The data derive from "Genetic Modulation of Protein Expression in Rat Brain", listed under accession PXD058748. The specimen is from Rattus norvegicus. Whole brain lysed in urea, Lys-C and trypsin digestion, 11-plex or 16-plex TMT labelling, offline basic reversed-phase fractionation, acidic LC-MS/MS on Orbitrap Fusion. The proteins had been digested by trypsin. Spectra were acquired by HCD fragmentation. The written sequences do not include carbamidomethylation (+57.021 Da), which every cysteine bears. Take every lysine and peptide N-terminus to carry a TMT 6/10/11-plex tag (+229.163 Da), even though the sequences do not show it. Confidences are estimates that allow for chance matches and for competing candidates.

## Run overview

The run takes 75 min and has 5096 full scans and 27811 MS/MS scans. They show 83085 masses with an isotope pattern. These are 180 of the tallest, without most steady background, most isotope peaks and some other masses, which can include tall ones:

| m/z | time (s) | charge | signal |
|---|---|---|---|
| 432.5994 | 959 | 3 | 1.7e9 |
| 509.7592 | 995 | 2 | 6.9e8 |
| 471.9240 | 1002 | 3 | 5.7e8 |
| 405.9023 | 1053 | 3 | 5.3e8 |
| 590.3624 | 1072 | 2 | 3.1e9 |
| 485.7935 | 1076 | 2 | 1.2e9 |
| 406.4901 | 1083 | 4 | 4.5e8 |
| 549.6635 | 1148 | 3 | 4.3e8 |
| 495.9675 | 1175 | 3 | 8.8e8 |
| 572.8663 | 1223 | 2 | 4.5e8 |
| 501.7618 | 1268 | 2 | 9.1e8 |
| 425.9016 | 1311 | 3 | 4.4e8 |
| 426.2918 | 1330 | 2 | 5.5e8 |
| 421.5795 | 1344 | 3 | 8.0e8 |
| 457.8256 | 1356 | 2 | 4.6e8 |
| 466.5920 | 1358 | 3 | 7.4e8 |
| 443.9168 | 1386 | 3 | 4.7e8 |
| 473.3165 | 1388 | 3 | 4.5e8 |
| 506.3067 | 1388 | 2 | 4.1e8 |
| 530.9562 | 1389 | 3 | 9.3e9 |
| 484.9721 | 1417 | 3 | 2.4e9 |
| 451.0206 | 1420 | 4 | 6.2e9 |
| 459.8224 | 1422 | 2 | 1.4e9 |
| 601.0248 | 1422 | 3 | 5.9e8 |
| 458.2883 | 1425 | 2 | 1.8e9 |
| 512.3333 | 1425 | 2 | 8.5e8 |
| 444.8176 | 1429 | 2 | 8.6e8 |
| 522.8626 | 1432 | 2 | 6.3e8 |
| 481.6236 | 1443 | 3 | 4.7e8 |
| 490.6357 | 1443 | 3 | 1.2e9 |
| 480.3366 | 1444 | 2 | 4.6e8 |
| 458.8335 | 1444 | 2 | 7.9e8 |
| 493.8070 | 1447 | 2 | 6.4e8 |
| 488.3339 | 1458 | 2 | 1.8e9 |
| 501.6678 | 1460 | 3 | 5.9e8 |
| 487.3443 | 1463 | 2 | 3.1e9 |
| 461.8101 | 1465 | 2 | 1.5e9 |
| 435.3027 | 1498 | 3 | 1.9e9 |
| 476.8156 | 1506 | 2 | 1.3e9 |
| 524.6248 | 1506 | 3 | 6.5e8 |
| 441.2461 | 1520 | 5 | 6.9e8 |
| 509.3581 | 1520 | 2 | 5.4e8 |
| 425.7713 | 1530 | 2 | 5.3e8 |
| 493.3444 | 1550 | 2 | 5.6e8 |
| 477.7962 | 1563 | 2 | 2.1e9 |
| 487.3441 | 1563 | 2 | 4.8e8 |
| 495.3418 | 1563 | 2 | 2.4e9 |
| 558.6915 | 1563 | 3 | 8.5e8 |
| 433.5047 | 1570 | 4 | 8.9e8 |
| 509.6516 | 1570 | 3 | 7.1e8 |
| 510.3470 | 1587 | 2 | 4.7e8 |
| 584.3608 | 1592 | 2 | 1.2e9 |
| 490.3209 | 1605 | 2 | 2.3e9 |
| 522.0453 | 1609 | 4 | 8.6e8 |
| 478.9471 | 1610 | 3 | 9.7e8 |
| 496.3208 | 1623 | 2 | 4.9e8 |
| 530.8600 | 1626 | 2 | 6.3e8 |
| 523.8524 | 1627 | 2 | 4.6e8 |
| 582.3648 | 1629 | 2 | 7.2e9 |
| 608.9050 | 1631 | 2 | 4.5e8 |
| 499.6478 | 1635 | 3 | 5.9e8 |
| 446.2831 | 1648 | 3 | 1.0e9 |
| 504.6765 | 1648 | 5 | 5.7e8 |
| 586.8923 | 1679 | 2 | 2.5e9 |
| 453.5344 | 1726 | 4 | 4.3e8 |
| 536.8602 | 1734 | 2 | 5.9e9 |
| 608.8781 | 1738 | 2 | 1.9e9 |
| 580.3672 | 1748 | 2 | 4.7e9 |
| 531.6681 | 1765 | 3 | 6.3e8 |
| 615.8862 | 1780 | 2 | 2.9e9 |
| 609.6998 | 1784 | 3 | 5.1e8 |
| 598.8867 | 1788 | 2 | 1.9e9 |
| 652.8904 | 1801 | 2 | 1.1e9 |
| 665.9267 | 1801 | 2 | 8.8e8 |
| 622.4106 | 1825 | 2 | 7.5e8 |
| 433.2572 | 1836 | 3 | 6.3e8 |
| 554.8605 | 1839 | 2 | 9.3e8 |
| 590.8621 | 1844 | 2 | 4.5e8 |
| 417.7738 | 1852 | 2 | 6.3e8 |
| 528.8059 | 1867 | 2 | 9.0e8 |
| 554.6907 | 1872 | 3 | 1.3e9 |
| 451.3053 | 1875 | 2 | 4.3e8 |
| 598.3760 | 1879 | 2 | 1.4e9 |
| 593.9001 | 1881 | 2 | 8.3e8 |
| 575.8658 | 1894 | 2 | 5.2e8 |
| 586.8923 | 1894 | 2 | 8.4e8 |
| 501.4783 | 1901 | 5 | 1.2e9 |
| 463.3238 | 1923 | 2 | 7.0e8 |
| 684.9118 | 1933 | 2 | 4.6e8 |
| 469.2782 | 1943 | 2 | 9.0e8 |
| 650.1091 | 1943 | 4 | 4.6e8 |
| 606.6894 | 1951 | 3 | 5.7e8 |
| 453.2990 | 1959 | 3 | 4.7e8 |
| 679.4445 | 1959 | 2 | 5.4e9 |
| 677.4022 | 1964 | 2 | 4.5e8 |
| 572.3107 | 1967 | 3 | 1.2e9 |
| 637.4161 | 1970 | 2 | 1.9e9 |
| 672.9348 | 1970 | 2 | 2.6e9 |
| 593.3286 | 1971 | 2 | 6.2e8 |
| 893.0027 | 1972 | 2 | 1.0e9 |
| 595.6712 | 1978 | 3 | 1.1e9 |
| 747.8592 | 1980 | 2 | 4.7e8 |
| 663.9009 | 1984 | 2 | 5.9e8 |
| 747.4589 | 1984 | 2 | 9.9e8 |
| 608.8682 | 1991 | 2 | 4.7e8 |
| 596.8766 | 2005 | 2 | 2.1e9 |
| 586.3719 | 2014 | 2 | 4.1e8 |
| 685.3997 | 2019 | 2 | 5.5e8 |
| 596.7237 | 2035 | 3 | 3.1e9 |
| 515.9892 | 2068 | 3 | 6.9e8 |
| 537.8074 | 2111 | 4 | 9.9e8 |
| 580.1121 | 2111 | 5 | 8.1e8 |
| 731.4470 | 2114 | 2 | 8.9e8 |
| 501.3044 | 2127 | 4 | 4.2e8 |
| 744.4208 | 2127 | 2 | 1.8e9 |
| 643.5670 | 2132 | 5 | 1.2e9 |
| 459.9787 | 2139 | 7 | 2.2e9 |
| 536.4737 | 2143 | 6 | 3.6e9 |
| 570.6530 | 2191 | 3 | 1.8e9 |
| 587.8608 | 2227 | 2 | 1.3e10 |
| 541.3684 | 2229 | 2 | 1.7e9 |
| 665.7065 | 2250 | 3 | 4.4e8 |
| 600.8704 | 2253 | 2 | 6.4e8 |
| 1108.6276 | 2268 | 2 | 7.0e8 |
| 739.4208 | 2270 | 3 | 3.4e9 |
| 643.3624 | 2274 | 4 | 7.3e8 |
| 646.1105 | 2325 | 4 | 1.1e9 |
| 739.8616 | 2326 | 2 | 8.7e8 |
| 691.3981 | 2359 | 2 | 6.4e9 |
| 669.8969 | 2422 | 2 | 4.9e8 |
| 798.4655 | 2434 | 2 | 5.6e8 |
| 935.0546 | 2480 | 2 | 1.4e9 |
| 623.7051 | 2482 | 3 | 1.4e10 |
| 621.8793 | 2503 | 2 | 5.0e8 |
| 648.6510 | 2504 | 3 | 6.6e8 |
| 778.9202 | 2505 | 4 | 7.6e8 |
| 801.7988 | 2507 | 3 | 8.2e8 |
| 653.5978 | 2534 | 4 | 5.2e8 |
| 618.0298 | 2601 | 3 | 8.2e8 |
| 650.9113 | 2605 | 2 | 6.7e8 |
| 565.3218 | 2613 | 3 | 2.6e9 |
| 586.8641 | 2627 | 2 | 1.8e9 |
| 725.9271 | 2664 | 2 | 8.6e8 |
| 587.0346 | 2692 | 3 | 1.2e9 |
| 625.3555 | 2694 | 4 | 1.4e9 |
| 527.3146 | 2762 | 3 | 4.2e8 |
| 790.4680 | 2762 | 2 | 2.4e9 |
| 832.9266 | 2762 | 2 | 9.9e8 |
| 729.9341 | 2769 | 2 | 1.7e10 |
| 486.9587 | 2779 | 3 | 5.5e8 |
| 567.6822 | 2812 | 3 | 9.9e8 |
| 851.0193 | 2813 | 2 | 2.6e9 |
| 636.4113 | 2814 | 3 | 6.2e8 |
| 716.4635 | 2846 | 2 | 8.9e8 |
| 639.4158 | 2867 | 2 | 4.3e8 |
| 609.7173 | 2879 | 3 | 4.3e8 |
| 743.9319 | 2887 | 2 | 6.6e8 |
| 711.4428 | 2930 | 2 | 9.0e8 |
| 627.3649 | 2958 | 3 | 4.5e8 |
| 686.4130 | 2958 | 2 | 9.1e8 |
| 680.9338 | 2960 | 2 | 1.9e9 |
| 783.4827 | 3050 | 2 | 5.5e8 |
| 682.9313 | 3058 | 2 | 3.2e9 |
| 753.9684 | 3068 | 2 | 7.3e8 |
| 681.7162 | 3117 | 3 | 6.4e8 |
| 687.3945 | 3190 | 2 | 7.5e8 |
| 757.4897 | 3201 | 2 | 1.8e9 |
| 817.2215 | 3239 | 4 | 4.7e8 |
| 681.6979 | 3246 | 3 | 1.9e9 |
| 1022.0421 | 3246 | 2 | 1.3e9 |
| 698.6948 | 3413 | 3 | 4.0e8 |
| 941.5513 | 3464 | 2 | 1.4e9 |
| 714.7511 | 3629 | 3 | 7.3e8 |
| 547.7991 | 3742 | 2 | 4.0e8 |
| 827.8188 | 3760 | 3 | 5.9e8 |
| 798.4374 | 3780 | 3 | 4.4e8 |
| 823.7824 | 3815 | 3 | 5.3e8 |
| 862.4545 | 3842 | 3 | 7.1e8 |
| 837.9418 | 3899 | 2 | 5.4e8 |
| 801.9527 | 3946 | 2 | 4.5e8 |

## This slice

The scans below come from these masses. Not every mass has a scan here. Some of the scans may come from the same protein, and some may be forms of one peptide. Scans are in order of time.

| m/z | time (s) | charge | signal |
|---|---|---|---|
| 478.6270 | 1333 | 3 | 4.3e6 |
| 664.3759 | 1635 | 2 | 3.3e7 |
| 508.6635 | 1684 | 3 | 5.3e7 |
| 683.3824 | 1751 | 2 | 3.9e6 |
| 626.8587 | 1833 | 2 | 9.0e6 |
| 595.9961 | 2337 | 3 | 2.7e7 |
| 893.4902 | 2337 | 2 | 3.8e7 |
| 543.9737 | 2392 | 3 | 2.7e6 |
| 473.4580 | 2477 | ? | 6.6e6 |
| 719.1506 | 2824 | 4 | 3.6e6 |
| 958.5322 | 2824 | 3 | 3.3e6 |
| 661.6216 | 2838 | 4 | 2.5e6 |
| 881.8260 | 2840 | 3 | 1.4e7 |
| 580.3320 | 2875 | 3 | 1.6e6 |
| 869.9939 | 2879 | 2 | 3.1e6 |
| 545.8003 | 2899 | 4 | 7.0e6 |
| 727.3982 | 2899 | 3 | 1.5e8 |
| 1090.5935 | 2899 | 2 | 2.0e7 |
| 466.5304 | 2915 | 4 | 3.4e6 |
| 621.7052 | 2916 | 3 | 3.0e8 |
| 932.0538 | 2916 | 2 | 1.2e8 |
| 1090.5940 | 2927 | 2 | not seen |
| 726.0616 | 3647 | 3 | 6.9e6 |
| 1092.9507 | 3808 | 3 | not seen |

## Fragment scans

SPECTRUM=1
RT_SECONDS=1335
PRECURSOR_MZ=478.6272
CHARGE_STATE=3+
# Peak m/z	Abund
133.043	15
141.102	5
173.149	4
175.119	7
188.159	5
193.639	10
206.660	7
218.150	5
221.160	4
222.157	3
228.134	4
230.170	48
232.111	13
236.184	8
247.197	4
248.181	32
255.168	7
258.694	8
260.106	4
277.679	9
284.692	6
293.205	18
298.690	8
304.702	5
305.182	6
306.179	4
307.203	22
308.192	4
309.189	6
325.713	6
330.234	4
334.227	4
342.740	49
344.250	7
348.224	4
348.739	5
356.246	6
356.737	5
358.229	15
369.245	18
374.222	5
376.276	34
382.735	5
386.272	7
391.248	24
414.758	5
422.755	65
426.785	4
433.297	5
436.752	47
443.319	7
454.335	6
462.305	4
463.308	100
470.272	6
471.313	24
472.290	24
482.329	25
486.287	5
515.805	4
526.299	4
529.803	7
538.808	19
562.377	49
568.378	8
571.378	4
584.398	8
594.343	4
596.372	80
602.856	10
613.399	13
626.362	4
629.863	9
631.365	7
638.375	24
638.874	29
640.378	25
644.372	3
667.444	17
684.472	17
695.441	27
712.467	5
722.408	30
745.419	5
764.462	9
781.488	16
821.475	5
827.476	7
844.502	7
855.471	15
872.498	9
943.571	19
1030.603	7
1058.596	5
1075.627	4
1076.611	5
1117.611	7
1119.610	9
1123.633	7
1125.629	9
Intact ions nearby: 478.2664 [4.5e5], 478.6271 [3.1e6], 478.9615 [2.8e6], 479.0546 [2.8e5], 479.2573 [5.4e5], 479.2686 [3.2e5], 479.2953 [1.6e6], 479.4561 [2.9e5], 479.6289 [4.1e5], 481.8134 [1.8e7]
Fragment assignments: {"y1+ +K": 376.276, "y2+ +S": 463.308, "y3+ +V": 562.377, "y4+ +C": 722.408, "y5+ +V": 821.475, "b1+ +R": 386.272, "b1++": 193.639, "b3+ +LN": 613.399, "b3++": 307.203, "b4+ +V": 712.467, "b4++": 356.737, "b5+ +C": 872.498, "b5++": 436.752, "b6++ +V": 486.287, "b7+ +S": 1058.596, "b7++": 529.803, "y7-H2O++": 515.805, "b2-NH3+": 482.329, "b3-NH3+": 596.372, "b3-NH3++": 298.690, "b4-NH3+": 695.441, "b4-NH3++": 348.224, "b5-NH3+": 855.471, "a4+": 684.472, "a5+": 844.502, "a7+": 1030.603, "imm. C(cam)": 133.043, "whole tag": 230.170}
Plausible peptides:
1) RLNVCVSK (0.99)

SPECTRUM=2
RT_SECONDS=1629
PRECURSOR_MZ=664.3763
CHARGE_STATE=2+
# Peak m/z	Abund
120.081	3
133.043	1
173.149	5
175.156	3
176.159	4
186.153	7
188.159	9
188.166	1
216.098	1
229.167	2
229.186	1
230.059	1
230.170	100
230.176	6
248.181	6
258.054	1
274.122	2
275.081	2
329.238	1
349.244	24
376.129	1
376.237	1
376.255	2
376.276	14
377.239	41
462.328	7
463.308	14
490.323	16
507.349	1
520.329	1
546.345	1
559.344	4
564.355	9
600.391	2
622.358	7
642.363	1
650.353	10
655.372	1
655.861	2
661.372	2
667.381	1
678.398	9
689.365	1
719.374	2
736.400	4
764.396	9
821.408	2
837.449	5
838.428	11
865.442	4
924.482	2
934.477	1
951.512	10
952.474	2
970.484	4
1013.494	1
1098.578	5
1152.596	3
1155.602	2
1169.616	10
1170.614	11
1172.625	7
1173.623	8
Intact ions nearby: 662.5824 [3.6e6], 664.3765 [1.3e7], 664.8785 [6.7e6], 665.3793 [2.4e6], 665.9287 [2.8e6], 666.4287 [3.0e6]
Fragment assignments: {"y1+ +K": 376.276, "y2+ +S": 463.308, "y3+ +T": 564.355, "y4+ +N": 678.398, "y5+ +C": 838.428, "y6+ +L": 951.512, "b1+ +F": 377.239, "b2+ +L": 490.323, "b3+ +C": 650.353, "b4+ +N": 764.396, "b5+ +T": 865.442, "b6+ +S": 952.474, "y3-H2O+": 546.345, "y4-NH3+": 661.372, "y5-NH3+": 821.408, "a1+": 349.244, "a2+": 462.328, "a3+": 622.358, "a4+": 736.400, "a5+": 837.449, "a6+": 924.482, "prec-H2O++": 655.372, "prec-NH3++": 655.861, "int. NT": 216.098, "int. LC": 274.122, "int. CN": 275.081, "int. CNT": 376.129, "imm. F": 120.081, "imm. C(cam)": 133.043, "whole tag": 230.170}
Plausible peptides:
1) FLCNTSK (0.99)

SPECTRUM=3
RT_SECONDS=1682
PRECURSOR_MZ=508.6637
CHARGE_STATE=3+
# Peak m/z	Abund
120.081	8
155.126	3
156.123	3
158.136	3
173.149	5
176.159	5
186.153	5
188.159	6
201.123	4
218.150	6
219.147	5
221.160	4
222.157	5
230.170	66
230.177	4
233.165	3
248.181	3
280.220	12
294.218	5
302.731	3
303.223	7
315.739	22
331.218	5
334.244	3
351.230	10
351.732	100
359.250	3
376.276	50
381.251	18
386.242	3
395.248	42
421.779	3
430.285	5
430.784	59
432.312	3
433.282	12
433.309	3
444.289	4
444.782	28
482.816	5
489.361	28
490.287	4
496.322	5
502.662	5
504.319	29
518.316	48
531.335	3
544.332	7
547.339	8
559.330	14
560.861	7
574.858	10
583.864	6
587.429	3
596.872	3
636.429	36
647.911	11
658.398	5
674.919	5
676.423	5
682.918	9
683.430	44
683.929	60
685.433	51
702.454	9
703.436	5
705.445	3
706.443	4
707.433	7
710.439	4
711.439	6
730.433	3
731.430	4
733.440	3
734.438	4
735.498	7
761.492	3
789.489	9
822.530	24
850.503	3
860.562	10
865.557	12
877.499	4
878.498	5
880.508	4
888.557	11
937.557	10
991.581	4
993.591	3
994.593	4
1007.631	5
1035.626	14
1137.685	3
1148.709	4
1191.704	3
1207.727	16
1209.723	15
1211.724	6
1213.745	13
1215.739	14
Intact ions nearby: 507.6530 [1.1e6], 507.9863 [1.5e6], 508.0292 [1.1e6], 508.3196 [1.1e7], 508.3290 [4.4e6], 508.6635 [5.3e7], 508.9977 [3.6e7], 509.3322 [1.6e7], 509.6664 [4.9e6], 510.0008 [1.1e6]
Fragment assignments: {"y1+ +K": 376.276, "y2+ +I": 489.361, "y3+ +F": 636.429, "y4+ +V": 735.498, "y5+ +S": 822.530, "y6+ +D": 937.557, "b1+ +K": 587.429, "b1++": 294.218, "b2+ +D": 702.454, "b2++": 351.732, "b3+ +S": 789.489, "b3++": 395.248, "b4+ +V": 888.557, "b4++": 444.782, "b5+ +F": 1035.626, "b5++": 518.316, "b6+ +I": 1148.709, "b6++": 574.858, "y1-NH3+": 359.250, "b2-NH3+": 685.433, "b3-H2O++": 386.242, "a3+": 761.492, "a4+": 860.562, "a5+": 1007.631, "prec-H2O+++": 502.662, "imm. F": 120.081, "whole tag": 230.170}
Plausible peptides:
1) KDSVFIK (0.99)

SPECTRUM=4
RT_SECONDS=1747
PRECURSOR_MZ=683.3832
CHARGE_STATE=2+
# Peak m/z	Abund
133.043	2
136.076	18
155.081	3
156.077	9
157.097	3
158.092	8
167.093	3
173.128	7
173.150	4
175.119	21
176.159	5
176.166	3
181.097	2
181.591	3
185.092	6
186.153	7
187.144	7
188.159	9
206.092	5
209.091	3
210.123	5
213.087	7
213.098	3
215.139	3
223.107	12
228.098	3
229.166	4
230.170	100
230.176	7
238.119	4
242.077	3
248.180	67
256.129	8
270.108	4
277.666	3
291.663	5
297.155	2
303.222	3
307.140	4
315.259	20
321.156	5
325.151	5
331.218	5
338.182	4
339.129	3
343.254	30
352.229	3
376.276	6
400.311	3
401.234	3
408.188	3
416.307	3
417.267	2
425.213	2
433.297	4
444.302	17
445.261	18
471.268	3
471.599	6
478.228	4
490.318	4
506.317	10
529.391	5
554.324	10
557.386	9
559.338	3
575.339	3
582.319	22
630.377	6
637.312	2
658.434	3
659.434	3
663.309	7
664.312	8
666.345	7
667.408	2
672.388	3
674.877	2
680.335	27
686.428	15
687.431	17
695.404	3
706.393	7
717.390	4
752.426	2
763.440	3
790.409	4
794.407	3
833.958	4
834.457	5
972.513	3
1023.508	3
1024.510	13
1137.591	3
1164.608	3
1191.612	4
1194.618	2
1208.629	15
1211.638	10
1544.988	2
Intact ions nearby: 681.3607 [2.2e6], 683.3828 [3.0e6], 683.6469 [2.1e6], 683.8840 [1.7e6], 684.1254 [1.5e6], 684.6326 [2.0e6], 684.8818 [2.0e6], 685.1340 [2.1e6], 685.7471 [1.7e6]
Fragment assignments: {"y1+ +R": 175.119, "y2+ +Y": 338.182, "y3+ +S": 425.213, "y6+ +PGT": 680.335, "y9+ +TIE": 1023.508, "b1+ +I": 343.254, "b2+ +T": 444.302, "b3+ +I": 557.386, "b4+ +E": 686.428, "y1-NH3+": 158.092, "y2-NH3+": 321.156, "y3-NH3+": 408.188, "y6-NH3+": 663.309, "a1+": 315.259, "a2+": 416.307, "a3+": 529.391, "a4+": 658.434, "int. PGT-H2O": 238.119, "int. PGT": 256.129, "imm. Y": 136.076, "whole tag": 230.170}
Plausible peptides:
1) ITIEPGTSYR (0.99)

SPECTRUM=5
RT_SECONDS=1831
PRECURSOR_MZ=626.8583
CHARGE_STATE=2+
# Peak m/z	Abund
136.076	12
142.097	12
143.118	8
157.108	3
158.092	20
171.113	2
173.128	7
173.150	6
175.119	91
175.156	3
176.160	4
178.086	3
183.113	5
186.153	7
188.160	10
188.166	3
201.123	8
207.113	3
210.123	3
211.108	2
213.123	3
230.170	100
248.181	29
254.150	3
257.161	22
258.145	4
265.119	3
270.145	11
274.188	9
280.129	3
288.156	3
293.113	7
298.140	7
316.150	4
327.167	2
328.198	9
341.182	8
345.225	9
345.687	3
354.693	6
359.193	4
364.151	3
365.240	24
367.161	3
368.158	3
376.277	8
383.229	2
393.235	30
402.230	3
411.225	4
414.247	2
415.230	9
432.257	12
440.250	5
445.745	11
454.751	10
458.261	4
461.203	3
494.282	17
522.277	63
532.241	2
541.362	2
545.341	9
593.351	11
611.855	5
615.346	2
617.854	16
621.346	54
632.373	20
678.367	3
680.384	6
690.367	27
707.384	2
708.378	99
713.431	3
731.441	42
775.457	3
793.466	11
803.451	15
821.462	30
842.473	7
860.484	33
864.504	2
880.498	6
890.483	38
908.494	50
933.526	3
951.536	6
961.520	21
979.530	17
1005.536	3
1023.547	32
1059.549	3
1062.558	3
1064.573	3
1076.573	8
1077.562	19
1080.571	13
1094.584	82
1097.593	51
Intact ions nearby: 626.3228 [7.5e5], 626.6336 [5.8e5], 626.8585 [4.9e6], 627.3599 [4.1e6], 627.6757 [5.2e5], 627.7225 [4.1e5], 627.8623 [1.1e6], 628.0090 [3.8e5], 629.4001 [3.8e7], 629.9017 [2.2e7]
Fragment assignments: {"y1+ +R": 175.119, "y2+ +V": 274.188, "y3+ +A": 345.225, "y4+ +S": 432.257, "y5+ +I": 545.341, "y6+ +S": 632.373, "y7+ +V": 731.441, "y8+ +E": 860.484, "b1+ +Y": 393.235, "b2+ +E": 522.277, "b3+ +V": 621.346, "b4+ +S": 708.378, "b5+ +I": 821.462, "b6+ +S": 908.494, "b7+ +A": 979.530, "y1-H2O+": 157.108, "y1-NH3+": 158.092, "y2-NH3+": 257.161, "y3-NH3+": 328.198, "y4-H2O+": 414.247, "y4-NH3+": 415.230, "y6-NH3+": 615.346, "y7-H2O+": 713.431, "y8-H2O+": 842.473, "b4-H2O+": 690.367, "b5-H2O+": 803.451, "b6-H2O+": 890.483, "b7-H2O+": 961.520, "a1+": 365.240, "a2+": 494.282, "a3+": 593.351, "a4+": 680.384, "a5+": 793.466, "a6+": 880.498, "a7+": 951.536, "prec-H2O++": 617.854, "int. AV-CO": 143.118, "int. AV": 171.113, "int. SI-CO": 173.128, "int. SI-H2O": 183.113, "int. SI": 201.123, "int. SAV": 258.145, "int. SIS-H2O": 270.145, "int. SIS": 288.156, "int. EVS-H2O": 298.140, "int. EVS": 316.150, "int. SISA": 359.193, "imm. Y": 136.076, "whole tag": 230.170}
Plausible peptides:
1) YEVSISAVR (0.99)

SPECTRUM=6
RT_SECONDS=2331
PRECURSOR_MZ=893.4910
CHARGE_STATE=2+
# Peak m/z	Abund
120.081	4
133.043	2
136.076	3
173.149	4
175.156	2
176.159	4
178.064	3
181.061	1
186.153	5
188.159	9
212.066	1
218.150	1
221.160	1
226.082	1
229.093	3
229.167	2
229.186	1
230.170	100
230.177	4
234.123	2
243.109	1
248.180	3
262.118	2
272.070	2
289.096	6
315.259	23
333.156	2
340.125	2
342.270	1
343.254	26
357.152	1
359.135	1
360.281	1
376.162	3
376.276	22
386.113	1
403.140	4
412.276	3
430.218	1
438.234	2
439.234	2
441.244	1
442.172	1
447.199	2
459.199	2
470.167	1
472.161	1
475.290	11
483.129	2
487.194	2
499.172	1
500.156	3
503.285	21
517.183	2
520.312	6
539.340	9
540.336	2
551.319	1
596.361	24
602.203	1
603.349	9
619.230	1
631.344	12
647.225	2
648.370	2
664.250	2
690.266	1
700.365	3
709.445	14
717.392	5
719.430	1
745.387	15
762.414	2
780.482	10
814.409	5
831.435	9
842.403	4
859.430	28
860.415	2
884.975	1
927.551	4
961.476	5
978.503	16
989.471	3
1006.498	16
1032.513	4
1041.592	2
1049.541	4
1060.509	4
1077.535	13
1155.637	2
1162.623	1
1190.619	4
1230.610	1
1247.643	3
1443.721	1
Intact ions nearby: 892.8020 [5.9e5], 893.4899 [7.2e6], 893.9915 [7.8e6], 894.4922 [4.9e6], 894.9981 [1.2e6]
Fragment assignments: {"y1+ +K": 376.276, "y2+ +Y": 539.340, "y3+ +G": 596.361, "y4+ +L": 709.445, "y5+ +A": 780.482, "y6+ +F": 927.551, "y7+ +N": 1041.592, "y8+ +N": 1155.637, "y10+ +CQ": 1443.721, "b1+ +L": 343.254, "b2+ +C": 503.285, "b3+ +Q": 631.344, "b4+ +N": 745.387, "b5+ +N": 859.430, "b6+ +F": 1006.498, "b7+ +A": 1077.535, "b8+ +L": 1190.619, "b9+ +G": 1247.643, "b5-NH3+": 842.403, "b6-NH3+": 989.471, "b7-NH3+": 1060.509, "b9-NH3+": 1230.610, "a1+": 315.259, "a2+": 475.290, "a3+": 603.349, "a4+": 717.392, "a5+": 831.435, "a6+": 978.503, "a7+": 1049.541, "a8+": 1162.623, "prec-NH3++": 884.975, "int. NN": 229.093, "int. NF-CO": 234.123, "int. QN": 243.109, "int. NF": 262.118, "int. CQ": 289.096, "int. NFA": 333.156, "int. QNN": 357.152, "int. NNF": 376.162, "int. CQN": 403.140, "int. NNFA": 447.199, "int. CQNN": 517.183, "imm. F": 120.081, "imm. C(cam)": 133.043, "imm. Y": 136.076, "whole tag": 230.170}
Plausible peptides:
1) LCQNNFALGYK (0.99)

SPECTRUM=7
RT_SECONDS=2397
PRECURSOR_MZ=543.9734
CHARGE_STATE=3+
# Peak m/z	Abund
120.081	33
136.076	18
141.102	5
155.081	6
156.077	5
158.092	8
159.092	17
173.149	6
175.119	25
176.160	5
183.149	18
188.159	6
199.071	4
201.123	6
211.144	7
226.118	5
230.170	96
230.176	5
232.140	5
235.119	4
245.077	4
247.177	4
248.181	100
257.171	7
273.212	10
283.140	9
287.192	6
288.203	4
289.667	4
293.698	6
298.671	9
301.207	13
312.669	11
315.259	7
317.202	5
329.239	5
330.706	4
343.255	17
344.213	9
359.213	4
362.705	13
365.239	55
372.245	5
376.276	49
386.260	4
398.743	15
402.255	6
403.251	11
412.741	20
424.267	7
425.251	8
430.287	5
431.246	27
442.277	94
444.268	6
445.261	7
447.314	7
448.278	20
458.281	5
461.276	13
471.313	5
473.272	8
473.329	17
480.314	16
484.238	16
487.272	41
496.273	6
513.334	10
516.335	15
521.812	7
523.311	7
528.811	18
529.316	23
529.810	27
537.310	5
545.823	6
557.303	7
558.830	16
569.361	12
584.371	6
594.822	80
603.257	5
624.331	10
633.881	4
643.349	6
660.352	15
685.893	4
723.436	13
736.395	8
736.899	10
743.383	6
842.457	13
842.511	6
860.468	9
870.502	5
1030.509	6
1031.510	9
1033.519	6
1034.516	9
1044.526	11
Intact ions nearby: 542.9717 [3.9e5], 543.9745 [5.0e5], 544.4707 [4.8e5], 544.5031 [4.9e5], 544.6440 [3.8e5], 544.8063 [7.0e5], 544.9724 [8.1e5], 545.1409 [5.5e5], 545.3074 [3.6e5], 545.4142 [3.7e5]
Fragment assignments: {"y1+ +R": 175.119, "y2+ +G": 232.140, "y4+ +PI": 442.277, "y5+ +D": 557.303, "y6+ +W": 743.383, "y9+ +PGF": 1044.526, "b1+ +L": 343.255, "b2+ +S": 430.287, "b3++ +R": 293.698, "b6++ +PGF": 444.268, "b7++ +W": 537.310, "b8++ +D": 594.822, "b9++ +P": 643.349, "y1-NH3+": 158.092, "y4-H2O+": 424.267, "y4-NH3+": 425.251, "b3-NH3+": 569.361, "b5-NH3+": 723.436, "b6-NH3+": 870.502, "a1+": 315.259, "int. PGFWD": 603.257, "imm. F": 120.081, "imm. W": 159.092, "whole tag": 230.170}
Plausible peptides:
1) LSRPGFWDPIGR (0.99)

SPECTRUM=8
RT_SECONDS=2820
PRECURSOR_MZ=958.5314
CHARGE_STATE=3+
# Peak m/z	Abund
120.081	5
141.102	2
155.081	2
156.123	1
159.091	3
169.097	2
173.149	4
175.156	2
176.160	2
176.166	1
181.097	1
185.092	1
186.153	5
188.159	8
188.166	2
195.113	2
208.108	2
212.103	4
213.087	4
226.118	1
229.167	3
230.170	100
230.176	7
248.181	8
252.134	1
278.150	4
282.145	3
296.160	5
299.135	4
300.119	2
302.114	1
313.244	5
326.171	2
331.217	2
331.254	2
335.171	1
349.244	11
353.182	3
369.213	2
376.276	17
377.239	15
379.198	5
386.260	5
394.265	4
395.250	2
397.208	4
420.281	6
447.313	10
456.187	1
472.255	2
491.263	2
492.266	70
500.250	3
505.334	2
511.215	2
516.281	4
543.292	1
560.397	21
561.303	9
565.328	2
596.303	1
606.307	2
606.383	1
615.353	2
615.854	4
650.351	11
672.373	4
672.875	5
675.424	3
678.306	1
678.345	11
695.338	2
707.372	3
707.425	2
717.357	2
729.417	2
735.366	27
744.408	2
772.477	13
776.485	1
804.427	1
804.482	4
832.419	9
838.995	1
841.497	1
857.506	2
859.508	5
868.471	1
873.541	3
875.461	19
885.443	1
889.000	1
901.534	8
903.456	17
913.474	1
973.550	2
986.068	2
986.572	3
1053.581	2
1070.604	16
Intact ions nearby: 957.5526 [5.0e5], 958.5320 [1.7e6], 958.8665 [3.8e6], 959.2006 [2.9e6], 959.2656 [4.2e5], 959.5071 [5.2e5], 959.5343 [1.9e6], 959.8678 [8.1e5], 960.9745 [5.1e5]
Fragment assignments: {"y1+ +K": 376.276, "y2+ +A": 447.313, "y3+ +L": 560.397, "y4+ +D": 675.424, "y5+ +P": 772.477, "y6+ +S": 859.508, "y7+ +N": 973.550, "y8+ +P": 1070.604, "y14++": 986.068, "b1+ +F": 377.239, "b2+ +D": 492.266, "b3+ +W": 678.345, "b4+ +G": 735.366, "b5+ +P": 832.419, "b6+ +A": 903.456, "y6-H2O+": 841.497, "y8-NH3+": 1053.581, "b4-H2O+": 717.357, "b6-H2O+": 885.443, "a1+": 349.244, "a3+": 650.351, "a4+": 707.372, "a5+": 804.427, "a6+": 875.461, "int. PA-CO": 141.102, "int. GP": 155.081, "int. PA": 169.097, "int. SP": 185.092, "int. PP": 195.113, "int. PN": 212.103, "int. PD": 213.087, "int. GPA": 226.118, "int. PPT-H2O": 278.150, "int. PPT": 296.160, "int. PNS": 299.135, "int. SPD": 300.119, "int. DW": 302.114, "int. PDL": 326.171, "int. PPTT": 397.208, "int. DWGP": 456.187, "int. FK": 505.334, "int. PNSPD": 511.215, "int. TFK": 606.383, "int. TTFK": 707.425, "int. PTTFK": 804.482, "int. PPTTFK": 901.534, "imm. F": 120.081, "imm. W": 159.091, "whole tag": 230.170, "y14++ 13C": 986.572}
Plausible peptides:
1) FDWGPAPPTTFKPNSPDLAK (0.99)

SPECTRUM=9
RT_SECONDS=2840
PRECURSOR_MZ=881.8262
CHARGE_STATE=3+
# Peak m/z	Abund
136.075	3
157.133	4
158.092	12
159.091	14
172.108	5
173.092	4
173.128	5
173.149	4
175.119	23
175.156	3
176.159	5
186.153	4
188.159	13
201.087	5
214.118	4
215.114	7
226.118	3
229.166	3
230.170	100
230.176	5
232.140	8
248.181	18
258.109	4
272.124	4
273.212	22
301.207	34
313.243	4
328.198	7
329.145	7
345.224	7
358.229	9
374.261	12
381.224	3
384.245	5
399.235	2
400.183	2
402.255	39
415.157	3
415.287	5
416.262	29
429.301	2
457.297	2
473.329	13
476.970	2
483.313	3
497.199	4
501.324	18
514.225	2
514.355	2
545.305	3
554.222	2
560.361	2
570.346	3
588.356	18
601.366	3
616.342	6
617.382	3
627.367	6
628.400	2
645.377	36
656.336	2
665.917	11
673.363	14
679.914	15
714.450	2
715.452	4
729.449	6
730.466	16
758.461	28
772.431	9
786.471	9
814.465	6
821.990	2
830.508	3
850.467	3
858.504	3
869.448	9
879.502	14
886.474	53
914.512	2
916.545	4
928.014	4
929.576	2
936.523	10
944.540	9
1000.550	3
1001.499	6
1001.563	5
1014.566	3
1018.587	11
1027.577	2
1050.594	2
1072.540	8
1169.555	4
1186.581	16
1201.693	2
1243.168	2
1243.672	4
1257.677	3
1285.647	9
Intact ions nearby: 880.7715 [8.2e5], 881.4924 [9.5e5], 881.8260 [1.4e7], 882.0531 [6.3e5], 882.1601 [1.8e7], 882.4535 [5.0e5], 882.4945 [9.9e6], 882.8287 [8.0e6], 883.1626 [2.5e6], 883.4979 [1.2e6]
Fragment assignments: {"y1+ +R": 175.119, "y2+ +G": 232.140, "y3+ +L": 345.224, "y4+ +A": 416.262, "y5+ +E": 545.305, "y6+ +A": 616.342, "y7+ +G": 673.363, "y8+ +V": 772.431, "y9+ +N": 886.474, "y10+ +D": 1001.499, "y11+ +A": 1072.540, "y12+ +N": 1186.581, "y13+ +V": 1285.647, "y15++ +GK": 850.467, "b1+ +A": 301.207, "b2+ +T": 402.255, "b3+ +V": 501.324, "b4+ +S": 588.356, "b5+ +G": 645.377, "b6+ +L": 758.461, "b7+ +W": 944.540, "b8+ +G": 1001.563, "b9++ +K": 679.914, "b10++ +V": 729.449, "b11++ +N": 786.471, "b12++ +A": 821.990, "b13++ +D": 879.502, "b14++ +N": 936.523, "b16++ +VG": 1014.566, "y1-NH3+": 158.092, "y2-NH3+": 215.114, "y3-NH3+": 328.198, "y4-NH3+": 399.235, "y7-NH3+": 656.336, "y9-NH3+": 869.448, "y12-NH3+": 1169.555, "b2-H2O+": 384.245, "b3-H2O+": 483.313, "b4-H2O+": 570.346, "b5-H2O+": 627.367, "b14-NH3++": 928.014, "a1+": 273.212, "a2+": 374.261, "a3+": 473.329, "a4+": 560.361, "a5+": 617.382, "a6+": 730.466, "a7+": 916.545, "int. AE-CO": 173.092, "int. AE": 201.087, "int. VN": 214.118, "int. GAE": 258.109, "int. AEA": 272.124, "int. DNV": 329.145, "int. VNAD": 400.183, "int. NADN": 415.157, "int. GK": 415.287, "int. GKV": 514.355, "int. WGK": 601.366, "int. GKVN": 628.400, "int. LWGK": 714.450, "imm. W": 159.091, "whole tag": 230.170}
Plausible peptides:
1) ATVSGLWGKVNADNVGAEALGR (0.99)

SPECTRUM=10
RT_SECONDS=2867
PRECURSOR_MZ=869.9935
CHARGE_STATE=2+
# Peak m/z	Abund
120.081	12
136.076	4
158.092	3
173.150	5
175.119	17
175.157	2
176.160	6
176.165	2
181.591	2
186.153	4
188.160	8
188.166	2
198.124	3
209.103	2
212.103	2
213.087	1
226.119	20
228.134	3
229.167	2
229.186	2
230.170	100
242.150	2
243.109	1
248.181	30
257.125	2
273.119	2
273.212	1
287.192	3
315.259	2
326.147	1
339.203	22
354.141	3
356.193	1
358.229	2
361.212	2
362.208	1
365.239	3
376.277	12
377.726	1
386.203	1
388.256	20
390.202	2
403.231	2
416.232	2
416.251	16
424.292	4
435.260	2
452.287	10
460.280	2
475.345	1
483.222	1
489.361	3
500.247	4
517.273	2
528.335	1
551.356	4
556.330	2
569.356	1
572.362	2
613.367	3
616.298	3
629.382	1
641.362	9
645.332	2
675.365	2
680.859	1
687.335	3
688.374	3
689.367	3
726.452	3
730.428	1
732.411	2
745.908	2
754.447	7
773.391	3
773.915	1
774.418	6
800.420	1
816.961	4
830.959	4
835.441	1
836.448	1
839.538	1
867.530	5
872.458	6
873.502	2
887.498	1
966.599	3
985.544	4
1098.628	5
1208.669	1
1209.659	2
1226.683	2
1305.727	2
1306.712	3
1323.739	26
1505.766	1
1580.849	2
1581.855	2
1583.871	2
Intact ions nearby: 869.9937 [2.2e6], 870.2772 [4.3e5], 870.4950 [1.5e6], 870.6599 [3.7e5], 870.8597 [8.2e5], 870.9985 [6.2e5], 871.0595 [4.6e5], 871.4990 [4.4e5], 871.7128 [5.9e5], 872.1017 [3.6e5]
Fragment assignments: {"y1+ +R": 175.119, "y3+ +LD": 403.231, "y4+ +N": 517.273, "y5+ +Q": 645.332, "y6+ +Q": 773.391, "y7+ +V": 872.458, "y8+ +I": 985.544, "y9+ +L": 1098.628, "y10+ +Q": 1226.683, "y11+ +P": 1323.739, "b1+ +W": 416.251, "b3+ +PQ": 641.362, "b4+ +L": 754.447, "b5+ +I": 867.530, "b6+ +V": 966.599, "y1-NH3+": 158.092, "y2-NH3+": 273.119, "y3-NH3+": 386.203, "y4-NH3+": 500.247, "y10-H2O+": 1208.669, "y10-NH3+": 1209.659, "y11-H2O+": 1305.727, "y11-NH3+": 1306.712, "a1+": 388.256, "a3+": 613.367, "a4+": 726.452, "a5+": 839.538, "int. PQL": 339.203, "int. VQQ": 356.193, "int. PQLI": 452.287, "int. PQLIV": 551.356, "whole tag": 230.170}
Plausible peptides:
1) WPQLIVQQNLDR (0.99)

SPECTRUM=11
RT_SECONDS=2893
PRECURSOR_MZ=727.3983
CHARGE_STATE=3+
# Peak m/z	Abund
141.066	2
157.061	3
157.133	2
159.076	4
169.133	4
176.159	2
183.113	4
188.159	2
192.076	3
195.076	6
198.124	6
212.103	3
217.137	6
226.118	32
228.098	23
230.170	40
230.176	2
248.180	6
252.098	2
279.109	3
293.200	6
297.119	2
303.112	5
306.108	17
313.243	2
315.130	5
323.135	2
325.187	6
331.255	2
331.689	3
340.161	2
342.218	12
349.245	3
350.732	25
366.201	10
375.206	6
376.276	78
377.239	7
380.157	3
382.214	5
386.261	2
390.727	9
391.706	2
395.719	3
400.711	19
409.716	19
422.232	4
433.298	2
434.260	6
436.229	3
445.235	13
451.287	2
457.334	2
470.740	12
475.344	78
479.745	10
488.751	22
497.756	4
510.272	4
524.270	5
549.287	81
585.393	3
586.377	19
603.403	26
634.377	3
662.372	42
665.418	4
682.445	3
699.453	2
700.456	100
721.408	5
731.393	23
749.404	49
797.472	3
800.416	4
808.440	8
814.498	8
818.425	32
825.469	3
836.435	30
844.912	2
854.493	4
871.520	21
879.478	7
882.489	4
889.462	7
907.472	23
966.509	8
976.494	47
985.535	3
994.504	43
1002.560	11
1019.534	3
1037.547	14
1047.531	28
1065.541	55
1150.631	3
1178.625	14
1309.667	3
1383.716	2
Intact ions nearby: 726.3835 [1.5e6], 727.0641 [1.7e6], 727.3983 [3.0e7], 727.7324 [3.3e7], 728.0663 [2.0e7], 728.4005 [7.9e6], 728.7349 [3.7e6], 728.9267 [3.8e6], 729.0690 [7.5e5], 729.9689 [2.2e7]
Fragment assignments: {"y1+ +K": 376.276, "y2+ +V": 475.344, "y3+ +Q": 603.403, "y4+ +P": 700.456, "y4++": 350.732, "y5+ +N": 814.498, "y6+ +G": 871.520, "y7+ +M": 1002.560, "b1+ +F": 377.239, "b2+ +G": 434.260, "b3+ +D": 549.287, "b4+ +L": 662.372, "b5+ +S": 749.404, "b6+ +S": 836.435, "b7+ +A": 907.472, "b8+ +S": 994.504, "b9+ +A": 1065.541, "b10+ +I": 1178.625, "b11+ +M": 1309.667, "y2-H2O+": 457.334, "y3-H2O+": 585.393, "y3-NH3+": 586.377, "y4-H2O+": 682.445, "y4-NH3++": 342.218, "y5-NH3+": 797.472, "y6-NH3+": 854.493, "y7-NH3+": 985.535, "b5-H2O+": 731.393, "b6-H2O+": 818.425, "b7-H2O+": 889.462, "b8-H2O+": 976.494, "b9-H2O+": 1047.531, "a1+": 349.245, "a4+": 634.377, "a5+": 721.408, "a6+": 808.440, "a7+": 879.478, "a8+": 966.509, "a9+": 1037.547, "a10+": 1150.631, "int. SA-H2O": 141.066, "int. SA": 159.076, "int. PQ-CO": 198.124, "int. NP": 212.103, "int. PQ": 226.118, "int. MGN": 303.112, "int. PQV": 325.187, "int. NPQ": 340.161, "whole tag": 230.170}
Plausible peptides:
1) FGDLSSASAIMGNPQVK (0.99)

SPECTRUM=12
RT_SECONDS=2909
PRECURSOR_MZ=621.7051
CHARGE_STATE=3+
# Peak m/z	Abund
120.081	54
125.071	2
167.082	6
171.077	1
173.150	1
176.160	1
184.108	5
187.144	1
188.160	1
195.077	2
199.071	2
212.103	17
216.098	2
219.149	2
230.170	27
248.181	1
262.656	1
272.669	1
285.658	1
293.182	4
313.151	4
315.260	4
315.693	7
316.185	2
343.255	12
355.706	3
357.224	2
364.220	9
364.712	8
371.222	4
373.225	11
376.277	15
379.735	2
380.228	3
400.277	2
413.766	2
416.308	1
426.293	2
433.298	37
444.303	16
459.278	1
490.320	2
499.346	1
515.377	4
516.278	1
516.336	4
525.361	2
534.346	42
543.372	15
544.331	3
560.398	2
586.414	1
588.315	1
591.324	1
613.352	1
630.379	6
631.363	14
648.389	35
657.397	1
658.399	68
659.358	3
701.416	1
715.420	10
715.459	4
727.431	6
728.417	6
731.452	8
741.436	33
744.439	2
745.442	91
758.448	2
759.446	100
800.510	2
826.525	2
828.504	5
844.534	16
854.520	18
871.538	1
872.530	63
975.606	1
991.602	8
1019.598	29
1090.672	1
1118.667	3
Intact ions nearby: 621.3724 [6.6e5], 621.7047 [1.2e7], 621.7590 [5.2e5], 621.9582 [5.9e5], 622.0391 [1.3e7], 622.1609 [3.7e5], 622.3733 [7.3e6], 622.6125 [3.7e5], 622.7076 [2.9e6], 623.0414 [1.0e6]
Fragment assignments: {"y1+ +K": 376.277, "y2+ +G": 433.298, "y3+ +T": 534.346, "y4+ +N": 648.389, "y5+ +P": 745.442, "y5++": 373.225, "b1+ +L": 343.255, "b2+ +T": 444.303, "b3+ +V": 543.372, "b4+ +D": 658.399, "b5+ +T": 759.446, "b6+ +I": 872.530, "b7+ +F": 1019.598, "b8+ +V": 1118.667, "y3-H2O+": 516.336, "y4-H2O+": 630.379, "y4-NH3+": 631.363, "y4-H2O++": 315.693, "y4-NH3++": 316.185, "y5-H2O+": 727.431, "y5-NH3+": 728.417, "y5-H2O++": 364.220, "y5-NH3++": 364.712, "b2-H2O+": 426.293, "b3-H2O+": 525.361, "b5-H2O+": 741.436, "b6-H2O+": 854.520, "a1+": 315.260, "a2+": 416.308, "a3+": 515.377, "a5+": 731.452, "a6+": 844.534, "a7+": 991.602, "a8+": 1090.672, "int. PN-CO": 184.108, "int. PN": 212.103, "int. NT": 216.098, "int. PNT": 313.151, "imm. F": 120.081, "whole tag": 230.170}
Plausible peptides:
1) LTVDTIFVPNTGK (0.99)

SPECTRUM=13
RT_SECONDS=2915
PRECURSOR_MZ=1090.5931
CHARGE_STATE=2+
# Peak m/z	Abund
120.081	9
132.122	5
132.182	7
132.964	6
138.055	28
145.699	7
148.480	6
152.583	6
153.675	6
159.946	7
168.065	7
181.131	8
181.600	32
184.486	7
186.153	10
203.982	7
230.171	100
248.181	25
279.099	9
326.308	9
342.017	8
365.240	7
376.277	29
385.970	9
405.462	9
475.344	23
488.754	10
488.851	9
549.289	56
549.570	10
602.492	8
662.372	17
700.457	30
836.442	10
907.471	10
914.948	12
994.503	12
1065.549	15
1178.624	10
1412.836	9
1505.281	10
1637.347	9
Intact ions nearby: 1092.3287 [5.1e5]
Same neutral mass as scan 11, in a different charge state and at about the same time. Shared peaks include that scan's b6+, b7+, b8+, b9+, b10+, y1+, y2+ and y4+.
Fragment assignments: {"y1+ +K": 376.277, "y2+ +V": 475.344, "y4+ +PQ": 700.457, "b3+ +FGD": 549.289, "b4+ +L": 662.372, "b6+ +SS": 836.442, "b7+ +A": 907.471, "b8+ +S": 994.503, "b9+ +A": 1065.549, "b10+ +I": 1178.624, "imm. F": 120.081, "whole tag": 230.171}
Plausible peptides:
1) FGDLSSASAIMGNPQVK (0.99)

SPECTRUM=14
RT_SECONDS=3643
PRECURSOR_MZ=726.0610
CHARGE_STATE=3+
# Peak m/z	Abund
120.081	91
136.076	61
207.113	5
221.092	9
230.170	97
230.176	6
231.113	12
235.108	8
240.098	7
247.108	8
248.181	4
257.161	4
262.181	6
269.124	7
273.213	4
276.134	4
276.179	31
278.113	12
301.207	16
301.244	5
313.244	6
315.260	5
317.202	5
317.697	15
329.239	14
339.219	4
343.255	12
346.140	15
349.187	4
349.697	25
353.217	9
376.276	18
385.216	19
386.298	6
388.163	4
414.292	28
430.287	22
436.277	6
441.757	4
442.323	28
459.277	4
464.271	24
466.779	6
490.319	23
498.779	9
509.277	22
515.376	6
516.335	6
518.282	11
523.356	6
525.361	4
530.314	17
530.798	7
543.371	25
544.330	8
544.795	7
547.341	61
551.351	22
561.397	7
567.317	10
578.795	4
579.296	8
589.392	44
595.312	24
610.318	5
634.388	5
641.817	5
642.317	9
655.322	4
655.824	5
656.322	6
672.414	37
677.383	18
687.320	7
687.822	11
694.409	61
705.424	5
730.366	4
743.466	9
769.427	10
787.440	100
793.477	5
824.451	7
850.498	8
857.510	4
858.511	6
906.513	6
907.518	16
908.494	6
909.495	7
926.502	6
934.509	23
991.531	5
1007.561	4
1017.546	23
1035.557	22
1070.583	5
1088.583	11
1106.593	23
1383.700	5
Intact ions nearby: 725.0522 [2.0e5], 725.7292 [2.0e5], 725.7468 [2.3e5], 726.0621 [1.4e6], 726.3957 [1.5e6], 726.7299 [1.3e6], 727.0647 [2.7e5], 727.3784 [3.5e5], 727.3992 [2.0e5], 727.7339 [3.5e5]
Fragment assignments: {"y1+ +K": 376.276, "y2+ +N": 490.319, "y3+ +G": 547.341, "y4+ +F": 694.409, "y5+ +V": 793.477, "y6+ +G": 850.498, "y7+ +G": 907.518, "y8+ +Y": 1070.583, "b1+ +L": 343.255, "b2+ +S": 430.287, "b3+ +I": 543.371, "b4+ +E": 672.414, "b5+ +D": 787.440, "b6+ +F": 934.509, "b7+ +T": 1035.557, "b8+ +A": 1106.593, "b11+ +YGG": 1383.700, "y3-NH3+": 530.314, "y4-NH3+": 677.383, "b3-H2O+": 525.361, "b5-H2O+": 769.427, "b7-H2O+": 1017.546, "b8-H2O+": 1088.583, "a1+": 315.260, "a3+": 515.376, "a6+": 906.513, "a7+": 1007.561, "int. AY-CO": 207.113, "int. YG": 221.092, "int. AY": 235.108, "int. YGG": 278.113, "imm. F": 120.081, "imm. Y": 136.076, "whole tag": 230.170}
Plausible peptides:
1) LSIEDFTAYGGVFGNK (0.99)

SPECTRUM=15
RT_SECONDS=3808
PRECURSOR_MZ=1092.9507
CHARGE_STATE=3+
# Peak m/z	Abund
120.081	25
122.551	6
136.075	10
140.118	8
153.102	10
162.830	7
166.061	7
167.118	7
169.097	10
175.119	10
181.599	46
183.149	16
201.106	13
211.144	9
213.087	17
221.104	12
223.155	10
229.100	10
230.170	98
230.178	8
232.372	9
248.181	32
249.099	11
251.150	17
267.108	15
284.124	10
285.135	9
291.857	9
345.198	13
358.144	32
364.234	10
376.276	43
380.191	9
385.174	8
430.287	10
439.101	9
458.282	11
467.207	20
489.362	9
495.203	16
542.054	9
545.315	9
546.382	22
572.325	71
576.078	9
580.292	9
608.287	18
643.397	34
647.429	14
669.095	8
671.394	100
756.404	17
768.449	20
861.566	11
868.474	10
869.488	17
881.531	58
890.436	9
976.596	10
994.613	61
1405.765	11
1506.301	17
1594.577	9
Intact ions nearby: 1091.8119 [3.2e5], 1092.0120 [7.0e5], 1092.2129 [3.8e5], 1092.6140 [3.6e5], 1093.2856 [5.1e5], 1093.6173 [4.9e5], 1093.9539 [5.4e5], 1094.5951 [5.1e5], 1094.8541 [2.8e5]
Fragment assignments: {"y1+ +K": 376.276, "y2+ +L": 489.362, "y3+ +G": 546.382, "y4+ +T": 647.429, "y6+ +TL": 861.566, "b1+ +D": 345.198, "b2+ +I": 458.282, "b3+ +N": 572.325, "b4+ +V": 671.394, "b5+ +P": 768.449, "b6+ +L": 881.531, "b7+ +L": 994.613, "b7-H2O+": 976.596, "a2+": 430.287, "a4+": 643.397, "int. PAD": 284.124, "int. PME": 358.144, "int. HLI": 364.234, "int. EHL": 380.191, "int. PADT": 385.174, "int. PMEH": 495.203, "int. PMEHL": 608.287, "whole tag": 230.170}
Plausible peptides:
1) DINVPLLPMEHLIVPADTSMTLTGLK (0.90)

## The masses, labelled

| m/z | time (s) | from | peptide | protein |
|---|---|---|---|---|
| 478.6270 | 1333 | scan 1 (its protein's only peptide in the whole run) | RLNVCVSK | Hnrnpll (rests on one peptide) |
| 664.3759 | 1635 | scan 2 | FLCNTSK | Ptpmt1 |
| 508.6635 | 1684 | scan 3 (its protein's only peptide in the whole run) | KDSVFIK | Srcin1 (rests on one peptide) |
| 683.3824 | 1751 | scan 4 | ITIEPGTSYR | Ptprd |
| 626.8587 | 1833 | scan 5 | YEVSISAVR | Tnr |
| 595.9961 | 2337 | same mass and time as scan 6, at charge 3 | LCQNNFALGYK | Vdac3 |
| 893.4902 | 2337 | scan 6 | LCQNNFALGYK | Vdac3 |
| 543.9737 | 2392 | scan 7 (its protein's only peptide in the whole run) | LSRPGFWDPIGR | Acbd5 (rests on one peptide) |
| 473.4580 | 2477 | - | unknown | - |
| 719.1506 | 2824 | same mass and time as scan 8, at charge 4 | FDWGPAPPTTFKPNSPDLAK | Pcdh9 |
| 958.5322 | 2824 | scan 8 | FDWGPAPPTTFKPNSPDLAK | Pcdh9 |
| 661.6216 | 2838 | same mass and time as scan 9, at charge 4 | ATVSGLWGKVNADNVGAEALGR | Hemoglobin subunit beta-2 (P11517) (or a close relative) |
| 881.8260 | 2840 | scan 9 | ATVSGLWGKVNADNVGAEALGR | Hemoglobin subunit beta-2 (P11517) (or a close relative) |
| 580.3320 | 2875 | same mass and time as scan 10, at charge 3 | WPQLIVQQNLDR | Pcdh9 |
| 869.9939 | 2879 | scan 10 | WPQLIVQQNLDR | Pcdh9 |
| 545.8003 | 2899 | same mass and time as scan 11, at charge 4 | FGDLSSASAIMGNPQVK | Hemoglobin subunit beta-2 (P11517) (or a close relative) |
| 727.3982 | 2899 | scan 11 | FGDLSSASAIMGNPQVK | Hemoglobin subunit beta-2 (P11517) (or a close relative) |
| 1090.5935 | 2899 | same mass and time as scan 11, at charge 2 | FGDLSSASAIMGNPQVK | Hemoglobin subunit beta-2 (P11517) (or a close relative) |
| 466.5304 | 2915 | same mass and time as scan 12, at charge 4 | LTVDTIFVPNTGK | Vdac3 |
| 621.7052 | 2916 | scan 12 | LTVDTIFVPNTGK | Vdac3 |
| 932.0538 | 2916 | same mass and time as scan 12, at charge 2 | LTVDTIFVPNTGK | Vdac3 |
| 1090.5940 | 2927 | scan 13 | FGDLSSASAIMGNPQVK | Hemoglobin subunit beta-2 (P11517) (or a close relative) |
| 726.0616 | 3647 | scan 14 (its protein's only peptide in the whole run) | LSIEDFTAYGGVFGNK | Atp6ap1 (rests on one peptide) |
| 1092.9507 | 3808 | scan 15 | DINVPLLPMEHLIVPADTSMTLTGLK | Ptprd |

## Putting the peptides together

- Scans 4 and 15: 2 peptides of protein-tyrosine-phosphatase (Ptprd, A0ABK0LD14). These scans cover residues 565-574 and 963-988 of its 1929 residues.
- Scans 6 and 12: 2 peptides of Non-selective voltage-gated ion channel VDAC3 (Vdac3, Q9R1Z0). These scans cover residues 97-109 and 164-174 of its 283 residues.
- Scans 8 and 10: 2 peptides of Protocadherin 9 (Pcdh9, A0A8I5ZK96). These scans cover residues 201-212 and 918-937 of its 1237 residues.
- Scans 9, 11 and 13: 2 peptides of Hemoglobin subunit beta-2 (P11517). These scans cover residues 10-31 and 46-62 of its 147 residues.